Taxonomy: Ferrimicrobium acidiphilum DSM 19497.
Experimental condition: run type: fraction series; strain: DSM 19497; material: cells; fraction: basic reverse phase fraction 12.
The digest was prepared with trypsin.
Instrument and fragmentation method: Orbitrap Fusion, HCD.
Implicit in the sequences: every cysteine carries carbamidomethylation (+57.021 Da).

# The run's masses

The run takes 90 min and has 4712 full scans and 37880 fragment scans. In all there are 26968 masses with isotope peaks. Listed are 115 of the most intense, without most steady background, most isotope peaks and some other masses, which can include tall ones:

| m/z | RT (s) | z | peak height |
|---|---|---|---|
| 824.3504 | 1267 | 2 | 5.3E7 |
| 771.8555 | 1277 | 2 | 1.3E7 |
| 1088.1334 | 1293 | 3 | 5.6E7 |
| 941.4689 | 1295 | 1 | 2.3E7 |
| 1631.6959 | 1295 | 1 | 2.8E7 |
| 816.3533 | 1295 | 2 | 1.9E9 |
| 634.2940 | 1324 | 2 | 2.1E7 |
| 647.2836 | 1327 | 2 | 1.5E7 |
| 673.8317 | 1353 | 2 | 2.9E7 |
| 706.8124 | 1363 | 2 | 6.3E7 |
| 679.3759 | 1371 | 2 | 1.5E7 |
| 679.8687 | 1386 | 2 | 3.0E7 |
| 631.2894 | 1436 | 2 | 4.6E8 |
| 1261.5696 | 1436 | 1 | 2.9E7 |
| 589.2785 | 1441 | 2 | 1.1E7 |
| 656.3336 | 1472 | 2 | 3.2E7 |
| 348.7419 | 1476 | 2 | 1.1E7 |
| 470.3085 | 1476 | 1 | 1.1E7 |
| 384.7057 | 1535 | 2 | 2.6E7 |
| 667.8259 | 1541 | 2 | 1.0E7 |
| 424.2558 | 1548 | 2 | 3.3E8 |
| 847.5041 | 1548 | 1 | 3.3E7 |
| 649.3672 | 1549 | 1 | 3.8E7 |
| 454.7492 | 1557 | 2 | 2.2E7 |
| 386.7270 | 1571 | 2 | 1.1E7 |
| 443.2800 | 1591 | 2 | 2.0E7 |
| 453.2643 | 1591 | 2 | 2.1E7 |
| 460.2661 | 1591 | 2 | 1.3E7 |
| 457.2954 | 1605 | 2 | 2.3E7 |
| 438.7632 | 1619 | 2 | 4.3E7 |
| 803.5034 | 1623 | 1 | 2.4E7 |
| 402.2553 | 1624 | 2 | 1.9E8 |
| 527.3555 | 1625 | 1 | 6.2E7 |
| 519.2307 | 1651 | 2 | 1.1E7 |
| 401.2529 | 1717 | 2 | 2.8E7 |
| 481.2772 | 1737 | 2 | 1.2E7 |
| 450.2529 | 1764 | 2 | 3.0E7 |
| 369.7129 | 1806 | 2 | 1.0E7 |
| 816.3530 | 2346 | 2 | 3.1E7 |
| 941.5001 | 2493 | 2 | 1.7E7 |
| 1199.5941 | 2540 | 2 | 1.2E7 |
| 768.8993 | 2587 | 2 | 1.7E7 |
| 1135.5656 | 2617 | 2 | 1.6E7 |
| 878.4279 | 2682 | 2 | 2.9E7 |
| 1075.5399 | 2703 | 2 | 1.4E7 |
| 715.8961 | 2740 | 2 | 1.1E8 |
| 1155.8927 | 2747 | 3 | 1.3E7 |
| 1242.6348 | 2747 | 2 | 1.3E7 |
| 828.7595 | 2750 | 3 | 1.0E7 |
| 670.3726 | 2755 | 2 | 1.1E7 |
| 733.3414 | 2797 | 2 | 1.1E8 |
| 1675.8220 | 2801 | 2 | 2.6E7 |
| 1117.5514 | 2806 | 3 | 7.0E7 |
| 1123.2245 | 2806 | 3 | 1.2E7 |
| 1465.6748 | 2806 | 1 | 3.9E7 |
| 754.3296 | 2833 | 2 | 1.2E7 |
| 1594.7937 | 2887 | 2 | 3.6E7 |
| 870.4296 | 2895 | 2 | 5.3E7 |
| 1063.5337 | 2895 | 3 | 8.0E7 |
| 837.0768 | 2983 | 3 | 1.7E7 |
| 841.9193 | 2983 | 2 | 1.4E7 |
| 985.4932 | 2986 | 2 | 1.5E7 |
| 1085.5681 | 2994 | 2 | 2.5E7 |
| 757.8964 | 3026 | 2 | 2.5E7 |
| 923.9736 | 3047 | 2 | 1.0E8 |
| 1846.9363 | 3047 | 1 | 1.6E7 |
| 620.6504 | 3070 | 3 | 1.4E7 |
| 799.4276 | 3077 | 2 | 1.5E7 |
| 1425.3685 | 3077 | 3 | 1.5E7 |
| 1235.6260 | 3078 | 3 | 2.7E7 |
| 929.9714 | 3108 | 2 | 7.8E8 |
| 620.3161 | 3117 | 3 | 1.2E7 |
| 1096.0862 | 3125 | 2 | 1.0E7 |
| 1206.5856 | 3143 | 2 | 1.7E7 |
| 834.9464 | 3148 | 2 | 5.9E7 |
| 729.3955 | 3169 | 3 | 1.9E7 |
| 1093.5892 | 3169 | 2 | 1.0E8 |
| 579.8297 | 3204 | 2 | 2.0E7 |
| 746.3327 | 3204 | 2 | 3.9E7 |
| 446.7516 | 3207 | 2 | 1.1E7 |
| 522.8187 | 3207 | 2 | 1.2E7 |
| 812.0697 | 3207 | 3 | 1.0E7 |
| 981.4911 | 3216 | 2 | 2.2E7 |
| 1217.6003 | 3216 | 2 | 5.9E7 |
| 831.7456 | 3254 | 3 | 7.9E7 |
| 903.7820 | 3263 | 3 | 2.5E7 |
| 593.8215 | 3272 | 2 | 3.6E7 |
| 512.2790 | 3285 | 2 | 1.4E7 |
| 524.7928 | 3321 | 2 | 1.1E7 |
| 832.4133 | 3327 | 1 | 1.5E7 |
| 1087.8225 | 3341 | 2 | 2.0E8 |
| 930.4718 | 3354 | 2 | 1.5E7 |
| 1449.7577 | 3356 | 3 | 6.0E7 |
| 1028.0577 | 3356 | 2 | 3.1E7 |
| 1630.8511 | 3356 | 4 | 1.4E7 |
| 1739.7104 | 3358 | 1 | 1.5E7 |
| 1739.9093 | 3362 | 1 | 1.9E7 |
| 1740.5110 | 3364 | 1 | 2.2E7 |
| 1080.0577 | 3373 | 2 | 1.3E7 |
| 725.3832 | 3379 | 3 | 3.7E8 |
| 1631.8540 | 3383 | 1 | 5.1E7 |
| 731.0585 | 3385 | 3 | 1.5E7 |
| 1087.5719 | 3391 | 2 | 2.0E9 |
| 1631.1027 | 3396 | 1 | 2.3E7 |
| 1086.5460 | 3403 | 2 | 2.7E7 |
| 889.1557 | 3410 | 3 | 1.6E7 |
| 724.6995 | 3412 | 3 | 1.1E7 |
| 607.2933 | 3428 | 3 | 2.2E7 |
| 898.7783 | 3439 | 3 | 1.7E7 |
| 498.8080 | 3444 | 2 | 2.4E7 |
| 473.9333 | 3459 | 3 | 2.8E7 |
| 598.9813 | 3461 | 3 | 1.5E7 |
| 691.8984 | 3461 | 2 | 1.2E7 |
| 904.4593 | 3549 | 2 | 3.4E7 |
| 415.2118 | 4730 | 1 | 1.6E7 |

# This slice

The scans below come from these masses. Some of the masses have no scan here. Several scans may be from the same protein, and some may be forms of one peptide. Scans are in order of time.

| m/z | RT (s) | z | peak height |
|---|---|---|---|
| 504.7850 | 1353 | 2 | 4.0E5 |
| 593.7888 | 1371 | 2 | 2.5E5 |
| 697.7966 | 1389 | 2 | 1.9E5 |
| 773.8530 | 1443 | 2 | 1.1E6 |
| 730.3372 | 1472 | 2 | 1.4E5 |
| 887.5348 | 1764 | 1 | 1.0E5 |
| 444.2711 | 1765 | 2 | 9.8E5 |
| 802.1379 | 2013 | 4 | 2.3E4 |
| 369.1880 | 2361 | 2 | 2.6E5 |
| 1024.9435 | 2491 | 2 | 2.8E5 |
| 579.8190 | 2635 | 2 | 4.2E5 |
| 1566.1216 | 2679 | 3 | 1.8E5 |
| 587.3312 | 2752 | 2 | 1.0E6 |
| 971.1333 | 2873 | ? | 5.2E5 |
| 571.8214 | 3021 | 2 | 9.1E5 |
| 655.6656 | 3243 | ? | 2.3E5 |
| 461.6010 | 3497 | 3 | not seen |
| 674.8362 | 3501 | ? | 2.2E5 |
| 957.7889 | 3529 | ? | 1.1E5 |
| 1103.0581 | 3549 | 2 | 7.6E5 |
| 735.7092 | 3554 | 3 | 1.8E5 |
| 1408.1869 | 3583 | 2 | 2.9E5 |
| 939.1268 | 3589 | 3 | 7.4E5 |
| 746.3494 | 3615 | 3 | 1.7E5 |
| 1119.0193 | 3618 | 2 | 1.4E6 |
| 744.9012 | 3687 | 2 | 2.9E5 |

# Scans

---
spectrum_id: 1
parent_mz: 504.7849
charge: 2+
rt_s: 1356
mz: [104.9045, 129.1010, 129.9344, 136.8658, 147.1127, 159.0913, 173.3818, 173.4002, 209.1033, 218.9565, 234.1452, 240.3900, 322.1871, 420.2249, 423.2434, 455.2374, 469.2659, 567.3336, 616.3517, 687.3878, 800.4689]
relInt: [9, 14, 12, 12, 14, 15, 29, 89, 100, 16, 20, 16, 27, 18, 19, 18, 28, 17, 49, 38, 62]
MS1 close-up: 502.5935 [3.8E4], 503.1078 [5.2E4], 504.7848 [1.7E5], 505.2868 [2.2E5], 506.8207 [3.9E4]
Proposed sequence: AHLAPVWSK
Reliability: 99%
Also possible: none
From: (S)-3-amino-2-methylpropionate transaminase (davT1, A0A0D8FYL7)
Peak identities: 209.1033 [b(2)+] | 800.4689 [y(7)+] | 616.3517 [y(5)+] | 687.3878 [y(6)+] | 469.2659 [y(8)++] | 322.1871 [b(3)+] | 234.1452 [y(2)+] | 420.2249 [y(3)+] | 159.0913 [imm. W] | 147.1127 [y(1)+] | 129.1010 [y(1)-H2O+]

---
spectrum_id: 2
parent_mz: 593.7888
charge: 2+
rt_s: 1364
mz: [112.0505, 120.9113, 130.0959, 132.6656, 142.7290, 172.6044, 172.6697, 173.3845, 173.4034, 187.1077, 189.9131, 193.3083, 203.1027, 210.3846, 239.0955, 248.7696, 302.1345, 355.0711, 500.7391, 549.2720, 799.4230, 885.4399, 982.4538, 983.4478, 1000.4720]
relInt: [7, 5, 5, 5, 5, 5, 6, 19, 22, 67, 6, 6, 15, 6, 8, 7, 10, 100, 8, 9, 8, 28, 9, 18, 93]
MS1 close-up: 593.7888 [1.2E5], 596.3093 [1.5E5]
Proposed sequence: SGNELRVEDPA
Reliability: 85%
Also possible: none
From: Succinate-semialdehyde dehydrogenase [NADP(+)] GabD (gabD2, A0A0D8FTL2)
Peak identities: 1000.4720 [b(9)+] | 187.1077 [y(2)+] | 885.4399 [b(8)+] | 983.4478 [b(9)-NH3+] | 302.1345 [y(3)+] | 982.4538 [b(9)-H2O+] | 549.2720 [b(10)++] | 799.4230 [y(7)+] | 500.7391 [b(9)++]

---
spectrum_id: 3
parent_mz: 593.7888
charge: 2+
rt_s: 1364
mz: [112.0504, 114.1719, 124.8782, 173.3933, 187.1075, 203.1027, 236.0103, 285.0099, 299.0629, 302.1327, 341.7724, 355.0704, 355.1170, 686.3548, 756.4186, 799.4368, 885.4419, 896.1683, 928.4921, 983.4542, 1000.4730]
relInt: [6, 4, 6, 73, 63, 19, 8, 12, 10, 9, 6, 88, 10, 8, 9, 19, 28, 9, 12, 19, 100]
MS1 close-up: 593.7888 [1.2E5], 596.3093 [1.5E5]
Same precursor as scan 2 and at about the same time. Shared peaks include scan 2's b(8)+, b(9)+, y(2)+, y(3)+ and y(7)+.
Proposed sequence: SGNELRVEDPA
Reliability: 85%
Also possible: none
From: Succinate-semialdehyde dehydrogenase [NADP(+)] GabD (gabD2, A0A0D8FTL2)
Peak identities: 1000.4730 [b(9)+] | 187.1075 [y(2)+] | 885.4419 [b(8)+] | 983.4542 [b(9)-NH3+] | 799.4368 [y(7)+] | 302.1327 [y(3)+] | 686.3548 [y(6)+]

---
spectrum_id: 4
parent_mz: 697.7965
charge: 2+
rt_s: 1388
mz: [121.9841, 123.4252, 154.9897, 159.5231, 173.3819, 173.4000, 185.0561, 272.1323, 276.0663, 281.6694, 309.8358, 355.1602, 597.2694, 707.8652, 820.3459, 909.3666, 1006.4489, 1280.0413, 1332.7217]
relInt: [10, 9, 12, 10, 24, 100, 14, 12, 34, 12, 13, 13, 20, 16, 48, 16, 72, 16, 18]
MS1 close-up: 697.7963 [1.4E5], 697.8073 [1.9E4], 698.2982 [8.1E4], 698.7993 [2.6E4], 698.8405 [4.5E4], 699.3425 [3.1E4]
Proposed sequence: CDISVDDDGSVGR
Reliability: 85%
Also possible: none
From: Polyribonucleotide nucleotidyltransferase (pnp, A0A0D8FYI0)
Peak identities: 1006.4489 [y(10)+] | 820.3459 [y(8)+] | 276.0663 [b(2)+]

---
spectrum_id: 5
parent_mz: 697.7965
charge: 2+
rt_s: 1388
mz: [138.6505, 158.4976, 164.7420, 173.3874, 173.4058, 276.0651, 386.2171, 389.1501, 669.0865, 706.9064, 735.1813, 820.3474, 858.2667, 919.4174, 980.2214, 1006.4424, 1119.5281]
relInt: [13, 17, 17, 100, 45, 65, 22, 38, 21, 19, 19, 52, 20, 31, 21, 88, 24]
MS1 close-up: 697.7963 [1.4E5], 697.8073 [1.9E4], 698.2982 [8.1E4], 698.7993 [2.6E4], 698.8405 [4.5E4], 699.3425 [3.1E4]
Same precursor as scan 4 and at about the same time. Shared peaks include scan 4's b(2)+, y(8)+ and y(10)+.
Proposed sequence: CDISVDDDGSVGR
Reliability: 90%
Also possible: none
From: Polyribonucleotide nucleotidyltransferase (pnp, A0A0D8FYI0)
Peak identities: 1006.4424 [y(10)+] | 276.0651 [b(2)+] | 820.3474 [y(8)+] | 389.1501 [b(3)+] | 919.4174 [y(9)+] | 1119.5281 [y(11)+]

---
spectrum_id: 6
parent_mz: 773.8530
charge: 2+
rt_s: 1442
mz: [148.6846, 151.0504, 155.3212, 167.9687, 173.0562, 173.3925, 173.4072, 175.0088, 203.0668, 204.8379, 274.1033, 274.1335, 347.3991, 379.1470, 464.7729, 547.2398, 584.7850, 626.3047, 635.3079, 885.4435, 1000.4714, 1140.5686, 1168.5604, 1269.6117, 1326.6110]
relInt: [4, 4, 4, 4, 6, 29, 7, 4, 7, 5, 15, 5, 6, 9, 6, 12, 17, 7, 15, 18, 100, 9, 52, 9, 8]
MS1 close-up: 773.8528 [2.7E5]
Relative to scan 2, this peptide measures about 360.13 Da heavier. Shared peaks include that scan's b(8)+ and b(9)+. Moved by the same mass: scan 2's y(2)+ to 547.2398 (y(6)+ here).
Proposed sequence: SGNELRVEDPATGDS
Reliability: 90%
Also possible: none
From: Succinate-semialdehyde dehydrogenase [NADP(+)] GabD (gabD2, A0A0D8FTL2)
Peak identities: 1000.4714 [b(9)+] | 1168.5604 [b(11)+] | 885.4435 [b(8)+] | 584.7850 [b(11)++] | 274.1033 [internal-TGD] | 635.3079 [b(12)++] | 547.2398 [y(6)+] | 1269.6117 [b(12)+] | 379.1470 [y(4)+] | 1140.5686 [a(11)+] | 203.0668 [y(2)-H2O+] | 626.3047 [b(12)-H2O++] | 173.0562 [internal-GD]

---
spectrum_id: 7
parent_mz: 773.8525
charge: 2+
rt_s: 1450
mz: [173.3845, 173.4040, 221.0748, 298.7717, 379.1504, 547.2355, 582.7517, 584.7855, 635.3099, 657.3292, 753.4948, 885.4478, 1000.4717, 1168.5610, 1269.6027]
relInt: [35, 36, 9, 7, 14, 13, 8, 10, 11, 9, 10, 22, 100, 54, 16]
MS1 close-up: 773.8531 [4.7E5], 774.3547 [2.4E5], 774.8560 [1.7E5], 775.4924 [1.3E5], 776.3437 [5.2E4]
Same precursor as scan 6 and at about the same time. Shared peaks include that scan's b(8)+, b(9)+, b(11)+, b(11)++, b(12)+, b(12)++, y(4)+ and y(6)+.
Proposed sequence: SGNELRVEDPATGDS
Reliability: 90%
Also possible: none
From: Succinate-semialdehyde dehydrogenase [NADP(+)] GabD (gabD2, A0A0D8FTL2)
Peak identities: 1000.4717 [b(9)+] | 1168.5610 [b(11)+] | 885.4478 [b(8)+] | 1269.6027 [b(12)+] | 379.1504 [y(4)+] | 547.2355 [y(6)+] | 635.3099 [b(12)++] | 584.7855 [b(11)++] | 221.0748 [y(2)+] | 657.3292 [b(6)+]

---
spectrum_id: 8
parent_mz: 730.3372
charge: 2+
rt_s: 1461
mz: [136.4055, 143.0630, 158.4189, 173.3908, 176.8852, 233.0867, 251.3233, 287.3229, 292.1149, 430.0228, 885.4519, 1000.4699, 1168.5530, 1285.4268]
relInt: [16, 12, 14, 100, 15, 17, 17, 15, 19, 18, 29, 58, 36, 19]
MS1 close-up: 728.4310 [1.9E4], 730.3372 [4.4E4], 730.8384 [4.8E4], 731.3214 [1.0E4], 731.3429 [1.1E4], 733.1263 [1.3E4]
Compared with scan 7, the neutral mass is about 87.03 Da lighter. Shared peaks include scan 7's b(8)+, b(9)+ and b(11)+. Shifted by that mass: that scan's y(4)+ to 292.1149 (y(3)+ here).
Proposed sequence: SGNELRVEDPATGD
Reliability: 60%
Also possible: none
From: Succinate-semialdehyde dehydrogenase [NADP(+)] GabD (gabD2, A0A0D8FTL2), if the peptide is right
Peak identities: 1000.4699 [b(9)+] | 1168.5530 [b(11)+] | 885.4519 [b(8)+] | 292.1149 [y(3)+]

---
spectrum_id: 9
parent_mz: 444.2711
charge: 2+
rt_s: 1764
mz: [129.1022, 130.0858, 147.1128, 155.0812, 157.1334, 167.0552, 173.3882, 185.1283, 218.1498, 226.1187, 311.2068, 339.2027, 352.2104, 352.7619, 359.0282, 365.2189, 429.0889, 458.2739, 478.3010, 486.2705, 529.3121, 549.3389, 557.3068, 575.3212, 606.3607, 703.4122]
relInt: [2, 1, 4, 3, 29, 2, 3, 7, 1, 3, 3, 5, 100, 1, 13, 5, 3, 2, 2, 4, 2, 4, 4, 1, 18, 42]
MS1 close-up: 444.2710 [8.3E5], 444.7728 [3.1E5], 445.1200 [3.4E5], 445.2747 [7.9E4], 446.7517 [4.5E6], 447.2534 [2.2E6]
Proposed sequence: AIPGAIFAK
Reliability: 99%
Also possible: none
From: Succinate-semialdehyde dehydrogenase [NADP(+)] GabD (gabD2, A0A0D8FTL2)
Peak identities: 352.2104 [y(7)++] | 703.4122 [y(7)+] | 157.1334 [a(2)+] | 606.3607 [y(6)+] | 185.1283 [b(2)+] | 339.2027 [b(4)+] | 365.2189 [y(3)+] | 549.3389 [y(5)+] | 486.2705 [internal-PGAIF] | 557.3068 [internal-PGAIFA] | 147.1128 [y(1)+] | 226.1187 [internal-PGA] | 311.2068 [a(4)+] | 155.0812 [internal-PG] | 129.1022 [y(1)-H2O+] | 478.3010 [y(4)+] | 218.1498 [y(2)+] | 130.0858 [y(1)-NH3+]

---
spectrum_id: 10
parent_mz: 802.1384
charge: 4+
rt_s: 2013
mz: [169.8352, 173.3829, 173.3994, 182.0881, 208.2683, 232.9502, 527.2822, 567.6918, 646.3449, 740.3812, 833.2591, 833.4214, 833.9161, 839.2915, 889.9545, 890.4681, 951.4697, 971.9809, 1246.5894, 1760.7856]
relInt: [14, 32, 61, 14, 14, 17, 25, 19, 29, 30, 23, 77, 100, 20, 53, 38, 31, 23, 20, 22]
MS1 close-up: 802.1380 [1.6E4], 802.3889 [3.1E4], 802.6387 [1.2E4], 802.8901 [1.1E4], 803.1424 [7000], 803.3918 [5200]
Proposed sequence: GEGALVFDTEGTSYLDATSGIAVTSTGHSHPK
Reliability: 60%
Also possible: none
From: (S)-3-amino-2-methylpropionate transaminase (davT1, A0A0D8FYL7), if the peptide is right
Peak identities: 833.9161 [y(17)++ 13C] | 833.4214 [y(17)++] | 889.9545 [y(18)++] | 951.4697 [y(9)+] | 740.3812 [y(15)++] | 646.3449 [y(13)++] | 527.2822 [b(6)+]

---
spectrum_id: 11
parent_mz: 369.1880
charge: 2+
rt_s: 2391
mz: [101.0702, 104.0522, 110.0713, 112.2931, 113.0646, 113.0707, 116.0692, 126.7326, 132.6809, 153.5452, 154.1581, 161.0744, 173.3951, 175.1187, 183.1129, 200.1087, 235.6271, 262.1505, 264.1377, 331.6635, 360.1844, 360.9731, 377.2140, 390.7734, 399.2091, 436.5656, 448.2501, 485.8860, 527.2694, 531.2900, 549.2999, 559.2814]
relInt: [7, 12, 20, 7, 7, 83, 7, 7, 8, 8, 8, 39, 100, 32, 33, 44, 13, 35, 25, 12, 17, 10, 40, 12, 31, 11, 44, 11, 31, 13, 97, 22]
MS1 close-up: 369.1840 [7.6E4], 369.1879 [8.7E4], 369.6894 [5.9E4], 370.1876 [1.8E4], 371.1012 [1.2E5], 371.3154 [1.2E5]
Proposed sequence: [Gln->pyro-Glu]-QVGAHSR
Reliability: 99%
Also possible: none
From: Uncharacterized protein (FEAC_03250, A0A0D8FXF9)
Peak identities: 262.1505 [y(2)+] | 183.1129 [a(2)+] | 175.1187 [y(1)+] | 399.2091 [y(3)+] | 527.2694 [y(5)+] | 264.1377 [y(5)++] | 110.0713 [imm. H] | 360.1844 [precursor-H2O++] | 235.6271 [y(4)++] | 101.0702 [imm. Q]

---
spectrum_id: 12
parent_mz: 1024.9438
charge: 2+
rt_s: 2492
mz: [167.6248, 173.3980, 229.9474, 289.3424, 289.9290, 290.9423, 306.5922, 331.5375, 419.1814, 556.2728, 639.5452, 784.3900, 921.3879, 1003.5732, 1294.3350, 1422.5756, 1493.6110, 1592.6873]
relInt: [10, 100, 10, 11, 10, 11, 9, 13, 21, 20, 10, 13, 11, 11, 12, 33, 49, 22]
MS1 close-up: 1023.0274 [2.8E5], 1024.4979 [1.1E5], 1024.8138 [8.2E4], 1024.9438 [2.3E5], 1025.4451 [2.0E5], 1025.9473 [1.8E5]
Proposed sequence: none found

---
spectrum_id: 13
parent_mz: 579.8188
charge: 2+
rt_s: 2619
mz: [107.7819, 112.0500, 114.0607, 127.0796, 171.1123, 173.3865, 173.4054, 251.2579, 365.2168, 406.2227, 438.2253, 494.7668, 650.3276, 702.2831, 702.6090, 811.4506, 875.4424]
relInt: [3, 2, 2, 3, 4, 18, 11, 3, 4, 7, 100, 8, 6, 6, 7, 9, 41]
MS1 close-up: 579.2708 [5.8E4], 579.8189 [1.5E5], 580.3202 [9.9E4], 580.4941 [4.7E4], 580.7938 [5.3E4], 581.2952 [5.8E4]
Proposed sequence: LGLPQM[Oxidation]IQSR
Reliability: 90%
Also possible: none
From: Permease for cytosine/purine, uracil, thiamine, allantoin (FEAC_11380, A0A0D8FXL2)
Peak identities: 438.2253 [y(7)++] | 875.4424 [y(7)+] | 494.7668 [y(8)++] | 406.2227 [y(7)-CH4SO++] | 650.3276 [y(5)+] | 171.1123 [b(2)+]

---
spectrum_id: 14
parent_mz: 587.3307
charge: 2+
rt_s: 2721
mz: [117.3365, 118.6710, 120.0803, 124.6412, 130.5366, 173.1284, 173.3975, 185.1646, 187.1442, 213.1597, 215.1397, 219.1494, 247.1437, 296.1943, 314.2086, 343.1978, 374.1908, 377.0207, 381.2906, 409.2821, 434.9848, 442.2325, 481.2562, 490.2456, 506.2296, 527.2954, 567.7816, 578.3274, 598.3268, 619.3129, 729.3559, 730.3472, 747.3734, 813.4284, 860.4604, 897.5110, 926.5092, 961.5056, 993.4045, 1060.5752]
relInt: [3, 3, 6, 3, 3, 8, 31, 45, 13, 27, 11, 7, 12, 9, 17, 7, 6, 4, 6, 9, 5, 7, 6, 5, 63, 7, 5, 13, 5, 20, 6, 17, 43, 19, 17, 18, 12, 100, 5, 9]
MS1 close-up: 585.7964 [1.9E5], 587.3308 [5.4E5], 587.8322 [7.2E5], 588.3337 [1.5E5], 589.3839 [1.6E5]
Proposed sequence: IVTIQIPM[Oxidation]DK
Reliability: 99%
Also possible: none
From: Polyribonucleotide nucleotidyltransferase (pnp, A0A0D8FYI0)
Peak identities: 961.5056 [y(8)+] | 506.2296 [y(4)+] | 185.1646 [a(2)+] | 747.3734 [y(6)+] | 213.1597 [b(2)+] | 619.3129 [y(5)+] | 897.5110 [y(8)-CH4SO+] | 860.4604 [y(7)+] | 314.2086 [b(3)+] | 730.3472 [y(6)-NH3+] | 578.3274 [precursor-H2O++] | 187.1442 [internal-TI-CO] | 215.1397 [internal-TI] | 409.2821 [b(4)-H2O+] | 296.1943 [b(3)-H2O+] | 1060.5752 [y(9)+] | 343.1978 [internal-TIQ] | 442.2325 [y(4)-CH4SO+] | 481.2562 [y(8)++] | 374.1908 [y(6)++] | 729.3559 [y(6)-H2O+]

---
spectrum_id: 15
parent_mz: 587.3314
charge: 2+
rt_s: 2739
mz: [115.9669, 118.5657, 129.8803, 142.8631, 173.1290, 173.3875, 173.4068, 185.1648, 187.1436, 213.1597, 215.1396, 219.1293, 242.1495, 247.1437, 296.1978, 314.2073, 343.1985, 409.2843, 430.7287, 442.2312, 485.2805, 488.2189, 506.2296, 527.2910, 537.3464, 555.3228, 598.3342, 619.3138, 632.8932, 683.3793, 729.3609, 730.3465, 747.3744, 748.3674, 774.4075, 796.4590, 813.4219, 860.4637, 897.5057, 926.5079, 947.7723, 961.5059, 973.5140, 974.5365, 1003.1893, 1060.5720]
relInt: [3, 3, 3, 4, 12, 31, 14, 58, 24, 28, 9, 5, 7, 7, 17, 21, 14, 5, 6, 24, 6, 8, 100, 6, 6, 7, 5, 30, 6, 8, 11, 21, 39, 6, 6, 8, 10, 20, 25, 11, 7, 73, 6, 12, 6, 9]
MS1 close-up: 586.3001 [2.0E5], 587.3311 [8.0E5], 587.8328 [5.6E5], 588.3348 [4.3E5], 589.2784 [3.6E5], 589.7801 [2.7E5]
Same precursor as scan 14 and at about the same time. Recurring here: scan 14's b(2)+, b(3)+, y(4)+, y(5)+, y(6)+, y(7)+, y(8)+ and y(9)+.
Proposed sequence: IVTIQIPM[Oxidation]DK
Reliability: 99%
Also possible: none
From: Polyribonucleotide nucleotidyltransferase (pnp, A0A0D8FYI0)
Peak identities: 506.2296 [y(4)+] | 961.5059 [y(8)+] | 185.1648 [a(2)+] | 747.3744 [y(6)+] | 619.3138 [y(5)+] | 213.1597 [b(2)+] | 897.5057 [y(8)-CH4SO+] | 442.2312 [y(4)-CH4SO+] | 187.1436 [internal-TI-CO] | 314.2073 [b(3)+] | 730.3465 [y(6)-NH3+] | 860.4637 [y(7)+] | 296.1978 [b(3)-H2O+] | 343.1985 [internal-TIQ] | 729.3609 [y(6)-H2O+] | 215.1396 [internal-TI] | 1060.5720 [y(9)+] | 683.3793 [y(6)-CH4SO+] | 796.4590 [y(7)-CH4SO+] | 488.2189 [y(4)-H2O+] | 242.1495 [internal-IQ] | 537.3464 [b(5)-H2O+] | 430.7287 [y(7)++] | 409.2843 [b(4)-H2O+]

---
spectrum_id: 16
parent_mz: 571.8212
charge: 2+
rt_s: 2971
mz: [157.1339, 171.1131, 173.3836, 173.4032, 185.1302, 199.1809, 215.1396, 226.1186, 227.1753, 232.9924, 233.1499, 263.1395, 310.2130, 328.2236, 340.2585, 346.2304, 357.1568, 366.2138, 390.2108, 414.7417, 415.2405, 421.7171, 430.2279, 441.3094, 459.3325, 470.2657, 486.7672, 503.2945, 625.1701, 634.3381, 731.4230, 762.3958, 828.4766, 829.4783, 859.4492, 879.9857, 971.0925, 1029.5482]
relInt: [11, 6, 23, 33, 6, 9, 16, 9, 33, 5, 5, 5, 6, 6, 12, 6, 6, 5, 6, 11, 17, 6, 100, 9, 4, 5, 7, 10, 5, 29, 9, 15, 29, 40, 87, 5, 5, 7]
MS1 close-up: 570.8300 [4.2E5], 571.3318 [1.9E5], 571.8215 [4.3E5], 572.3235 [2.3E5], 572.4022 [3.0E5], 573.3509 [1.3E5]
Compared with scan 13, the neutral mass is about 16.00 Da lighter. Shared peaks include scan 13's b(2)+. Moved by the same mass, divided by the ion's charge: scan 13's y(5)+ to 634.3381, y(7)+ to 859.4492, y(7)++ to 430.2279, y(8)++ to 486.7672.
Proposed sequence: LGLPQMIQSR
Reliability: 99%
Also possible: none
From: Permease for cytosine/purine, uracil, thiamine, allantoin (FEAC_11380, A0A0D8FXL2)
Peak identities: 430.2279 [y(7)++] | 859.4492 [y(7)+] | 634.3381 [y(5)+] | 762.3958 [y(6)+] | 503.2945 [y(4)+] | 226.1186 [internal-PQ] | 486.7672 [y(8)++] | 1029.5482 [y(9)+] | 171.1131 [b(2)+] | 421.7171 [y(7)-NH3++] | 390.2108 [y(3)+]

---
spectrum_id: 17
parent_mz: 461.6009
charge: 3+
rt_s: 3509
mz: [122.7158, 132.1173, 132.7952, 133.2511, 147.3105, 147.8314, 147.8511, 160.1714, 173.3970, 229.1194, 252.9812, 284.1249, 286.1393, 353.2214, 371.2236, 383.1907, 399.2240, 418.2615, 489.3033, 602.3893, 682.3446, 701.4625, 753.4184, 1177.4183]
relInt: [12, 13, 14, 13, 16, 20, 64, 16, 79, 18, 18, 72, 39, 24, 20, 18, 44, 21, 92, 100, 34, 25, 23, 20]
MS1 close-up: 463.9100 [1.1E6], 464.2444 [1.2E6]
Proposed sequence: IDGIPADVLASALK
Reliability: 99%
Also possible: none
From: Polyribonucleotide nucleotidyltransferase (pnp, A0A0D8FYI0)
Peak identities: 602.3893 [y(6)+] | 489.3033 [y(5)+] | 284.1249 [internal-PAD] | 399.2240 [b(4)+] | 286.1393 [b(3)+] | 682.3446 [b(7)+] | 701.4625 [y(7)+] | 418.2615 [y(4)+] | 383.1907 [internal-DGIP] | 229.1194 [b(2)+]

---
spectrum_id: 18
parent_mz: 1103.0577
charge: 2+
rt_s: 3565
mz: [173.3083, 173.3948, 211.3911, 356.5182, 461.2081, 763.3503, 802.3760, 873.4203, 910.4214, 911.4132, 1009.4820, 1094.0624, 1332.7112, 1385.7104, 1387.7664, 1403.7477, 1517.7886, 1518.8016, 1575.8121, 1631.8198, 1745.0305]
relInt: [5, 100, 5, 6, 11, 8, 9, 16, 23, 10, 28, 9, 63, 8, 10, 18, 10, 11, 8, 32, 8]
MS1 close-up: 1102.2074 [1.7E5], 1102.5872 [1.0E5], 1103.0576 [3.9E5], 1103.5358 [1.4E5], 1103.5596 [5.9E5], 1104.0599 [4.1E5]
Proposed sequence: LSMELGGNAPLIVFSDADLDK
Reliability: 90%
Also possible: none
From: Succinate-semialdehyde dehydrogenase [NADP(+)] GabD (gabD2, A0A0D8FTL2)
Peak identities: 1332.7112 [y(12)+] | 1631.8198 [y(16)+] | 1009.4820 [y(9)+] | 910.4214 [y(8)+] | 1403.7477 [y(13)+] | 873.4203 [b(9)+] | 1518.8016 [y(14)+ 13C] | 461.2081 [b(4)+] | 1517.7886 [y(14)+] | 1094.0624 [precursor-H2O++] | 802.3760 [b(8)+] | 763.3503 [y(7)+]

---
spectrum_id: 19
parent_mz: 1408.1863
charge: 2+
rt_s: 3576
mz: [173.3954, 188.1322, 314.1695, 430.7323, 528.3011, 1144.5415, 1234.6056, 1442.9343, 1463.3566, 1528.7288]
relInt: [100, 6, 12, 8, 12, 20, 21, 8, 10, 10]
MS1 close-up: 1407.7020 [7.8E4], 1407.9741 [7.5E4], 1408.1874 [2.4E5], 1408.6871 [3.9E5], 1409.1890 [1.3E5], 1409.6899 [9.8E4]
Proposed sequence: LEAITPEGIDTFFFSNSGAEATEAAVK
Reliability: 60%
Also possible: none
From: (S)-3-amino-2-methylpropionate transaminase (davT1, A0A0D8FYL7), if the peptide is right
Peak identities: 1234.6056 [y(13)+] | 1144.5415 [y(22)++] | 314.1695 [b(3)+] | 528.3011 [b(5)+] | 1528.7288 [y(15)+]

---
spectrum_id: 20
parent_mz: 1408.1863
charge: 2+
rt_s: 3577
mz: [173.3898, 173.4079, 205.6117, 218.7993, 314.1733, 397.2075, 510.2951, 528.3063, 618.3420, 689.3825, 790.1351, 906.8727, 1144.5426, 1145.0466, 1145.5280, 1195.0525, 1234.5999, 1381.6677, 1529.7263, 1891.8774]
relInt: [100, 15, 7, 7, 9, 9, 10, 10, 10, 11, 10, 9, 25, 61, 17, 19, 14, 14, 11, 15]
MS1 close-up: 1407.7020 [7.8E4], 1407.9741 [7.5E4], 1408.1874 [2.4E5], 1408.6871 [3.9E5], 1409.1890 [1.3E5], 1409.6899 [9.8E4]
Proposed sequence: LEAITPEGIDTFFFSNSGAEATEAAVK
Reliability: 90%
Also possible: none
From: (S)-3-amino-2-methylpropionate transaminase (davT1, A0A0D8FYL7)
Peak identities: 1145.0466 [y(22)++ 13C] | 1144.5426 [y(22)++] | 1195.0525 [y(23)++] | 1891.8774 [y(18)+] | 1381.6677 [y(14)+] | 1234.5999 [y(13)+] | 689.3825 [y(7)+] | 510.2951 [b(5)-H2O+] | 618.3420 [y(6)+] | 528.3063 [b(5)+] | 397.2075 [internal-PEGI] | 314.1733 [b(3)+]

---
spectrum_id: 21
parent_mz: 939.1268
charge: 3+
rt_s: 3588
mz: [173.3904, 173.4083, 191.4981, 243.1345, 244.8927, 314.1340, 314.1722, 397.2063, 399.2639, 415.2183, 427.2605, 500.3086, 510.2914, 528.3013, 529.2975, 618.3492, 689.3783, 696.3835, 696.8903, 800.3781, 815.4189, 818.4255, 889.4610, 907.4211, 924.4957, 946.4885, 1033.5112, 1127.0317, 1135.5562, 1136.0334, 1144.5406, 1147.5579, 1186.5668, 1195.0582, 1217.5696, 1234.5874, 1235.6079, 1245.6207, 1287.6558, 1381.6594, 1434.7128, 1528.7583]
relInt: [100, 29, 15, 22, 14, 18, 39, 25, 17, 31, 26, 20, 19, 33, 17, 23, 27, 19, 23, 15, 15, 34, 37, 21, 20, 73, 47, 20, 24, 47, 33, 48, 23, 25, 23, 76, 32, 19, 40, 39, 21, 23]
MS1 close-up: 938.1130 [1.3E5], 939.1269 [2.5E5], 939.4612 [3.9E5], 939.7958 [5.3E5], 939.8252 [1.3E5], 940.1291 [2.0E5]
The same neutral mass as scan 20, in a different charge state and at about the same time. The peaks in common include scan 20's b(3)+, b(5)+, y(6)+, y(7)+, y(13)+, y(14)+, y(22)++ and y(23)++.
Proposed sequence: LEAITPEGIDTFFFSNSGAEATEAAVK
Reliability: 99%
Also possible: none
From: (S)-3-amino-2-methylpropionate transaminase (davT1, A0A0D8FYL7)
Peak identities: 1234.5874 [y(13)+] | 946.4885 [y(10)+] | 1147.5579 [y(12)+] | 1136.0334 [y(22)-NH3++] | 1033.5112 [y(11)+] | 1287.6558 [b(12)+] | 1381.6594 [y(14)+] | 314.1722 [b(3)+] | 889.4610 [y(9)+] | 818.4255 [y(8)+] | 528.3013 [b(5)+] | 1144.5406 [y(22)++] | 415.2183 [internal-EAIT] | 689.3783 [y(7)+] | 427.2605 [b(4)+] | 397.2063 [internal-PEGI] | 1195.0582 [y(23)++] | 1135.5562 [y(22)-H2O++] | 1528.7583 [y(15)+] | 1186.5668 [y(23)-NH3++] | 618.3492 [y(6)+] | 1217.5696 [y(13)-NH3+] | 243.1345 [b(2)+] | 1434.7128 [b(13)+] | 500.3086 [a(5)+] | 924.4957 [b(9)+] | 510.2914 [b(5)-H2O+]

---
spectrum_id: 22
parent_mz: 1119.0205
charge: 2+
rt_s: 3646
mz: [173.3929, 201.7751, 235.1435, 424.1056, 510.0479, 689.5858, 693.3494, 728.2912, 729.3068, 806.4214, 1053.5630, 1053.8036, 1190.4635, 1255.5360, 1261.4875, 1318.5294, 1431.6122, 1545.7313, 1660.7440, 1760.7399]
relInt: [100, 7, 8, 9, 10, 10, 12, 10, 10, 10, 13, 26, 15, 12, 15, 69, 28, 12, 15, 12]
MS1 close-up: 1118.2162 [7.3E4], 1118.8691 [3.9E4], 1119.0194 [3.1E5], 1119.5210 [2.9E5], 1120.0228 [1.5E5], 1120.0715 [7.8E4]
Proposed sequence: YVTLTDILGAEDAFGDM[Oxidation]DFK
Reliability: 90%
Also possible: none
From: Polyribonucleotide nucleotidyltransferase (pnp, A0A0D8FYI0)
Peak identities: 1318.5294 [y(12)+] | 1431.6122 [y(13)+] | 1190.4635 [y(10)+] | 1261.4875 [y(11)+] | 1760.7399 [y(16)+] | 693.3494 [b(6)+] | 728.2912 [y(6)+] | 806.4214 [b(7)+] | 235.1435 [a(2)+]

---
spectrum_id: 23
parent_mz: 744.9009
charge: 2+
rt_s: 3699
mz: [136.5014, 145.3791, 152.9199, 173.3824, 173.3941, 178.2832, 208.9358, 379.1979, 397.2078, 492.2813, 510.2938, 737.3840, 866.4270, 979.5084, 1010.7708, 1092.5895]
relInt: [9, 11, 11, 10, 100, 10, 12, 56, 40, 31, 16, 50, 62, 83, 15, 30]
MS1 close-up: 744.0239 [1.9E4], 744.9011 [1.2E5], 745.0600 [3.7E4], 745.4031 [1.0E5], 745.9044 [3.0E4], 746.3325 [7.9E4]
Proposed sequence: [Gln->pyro-Glu]-QIATILEGFEASVK
Reliability: 90%
Also possible: none
From: (S)-3-amino-2-methylpropionate transaminase (davT1, A0A0D8FYL7)
Peak identities: 979.5084 [y(9)+] | 866.4270 [y(8)+] | 379.1979 [b(4)-H2O+] | 737.3840 [y(7)+] | 397.2078 [b(4)+] | 492.2813 [b(5)-H2O+] | 1092.5895 [y(10)+] | 510.2938 [b(5)+]

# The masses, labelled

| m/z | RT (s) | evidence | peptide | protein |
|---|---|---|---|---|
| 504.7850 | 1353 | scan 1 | AHLAPVWSK | davT1 |
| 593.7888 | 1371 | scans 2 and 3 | SGNELRVEDPA | gabD2 |
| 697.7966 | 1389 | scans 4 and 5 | CDISVDDDGSVGR | pnp |
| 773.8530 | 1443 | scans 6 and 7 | SGNELRVEDPATGDS | gabD2 |
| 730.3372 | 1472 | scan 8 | SGNELRVEDPATGD (uncertain) | gabD2, if the peptide is right |
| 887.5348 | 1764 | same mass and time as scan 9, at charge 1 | AIPGAIFAK | gabD2 |
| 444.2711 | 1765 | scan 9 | AIPGAIFAK | gabD2 |
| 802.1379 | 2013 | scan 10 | GEGALVFDTEGTSYLDATSGIAVTSTGHSHPK (uncertain) | davT1, if the peptide is right |
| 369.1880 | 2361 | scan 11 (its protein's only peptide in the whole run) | [Gln->pyro-Glu]-QVGAHSR | Uncharacterized protein (A0A0D8FXF9) (rests on one peptide) |
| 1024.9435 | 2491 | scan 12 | unknown | - |
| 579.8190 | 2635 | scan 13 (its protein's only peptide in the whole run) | LGLPQM[Oxidation]IQSR | Permease for cytosine/purine, uracil, thiamine, allantoin (A0A0D8FXL2) (rests on one peptide) |
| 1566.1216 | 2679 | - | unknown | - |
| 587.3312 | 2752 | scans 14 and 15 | IVTIQIPM[Oxidation]DK | pnp |
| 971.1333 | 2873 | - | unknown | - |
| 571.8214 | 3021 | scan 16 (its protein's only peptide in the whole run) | LGLPQMIQSR | Permease for cytosine/purine, uracil, thiamine, allantoin (A0A0D8FXL2) (rests on one peptide) |
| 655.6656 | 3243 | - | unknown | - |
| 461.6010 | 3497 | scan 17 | IDGIPADVLASALK | pnp |
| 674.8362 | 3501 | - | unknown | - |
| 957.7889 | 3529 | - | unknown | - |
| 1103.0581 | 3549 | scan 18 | LSMELGGNAPLIVFSDADLDK | gabD2 |
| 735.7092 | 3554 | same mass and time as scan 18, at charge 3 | LSMELGGNAPLIVFSDADLDK | gabD2 |
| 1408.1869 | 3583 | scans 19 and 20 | LEAITPEGIDTFFFSNSGAEATEAAVK | davT1 |
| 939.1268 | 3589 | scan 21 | LEAITPEGIDTFFFSNSGAEATEAAVK | davT1 |
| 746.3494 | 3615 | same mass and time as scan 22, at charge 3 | YVTLTDILGAEDAFGDM[Oxidation]DFK | pnp |
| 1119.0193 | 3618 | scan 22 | YVTLTDILGAEDAFGDM[Oxidation]DFK | pnp |
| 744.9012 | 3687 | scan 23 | [Gln->pyro-Glu]-QIATILEGFEASVK | davT1 |

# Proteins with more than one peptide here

- Scans 1, 20, 21 and 23: 3 peptides of (S)-3-amino-2-methylpropionate transaminase (davT1, A0A0D8FYL7). These scans cover residues 2-10, 82-108 and 402-415 of its 418 residues. Scans 10 and 19 may belong here too.
- Scans 2, 3, 6, 7, 9 and 18: 4 peptides of Succinate-semialdehyde dehydrogenase [NADP(+)] GabD (gabD2, A0A0D8FTL2). These scans cover residues 29-43 and 258-287 of its 489 residues. Scan 8 may belong here too.
- Scans 4, 5, 14, 15, 17 and 22: 4 peptides of Polyribonucleotide nucleotidyltransferase (pnp, A0A0D8FYI0). These scans cover residues 496-515, 532-545, 576-585 and 606-618 of its 768 residues.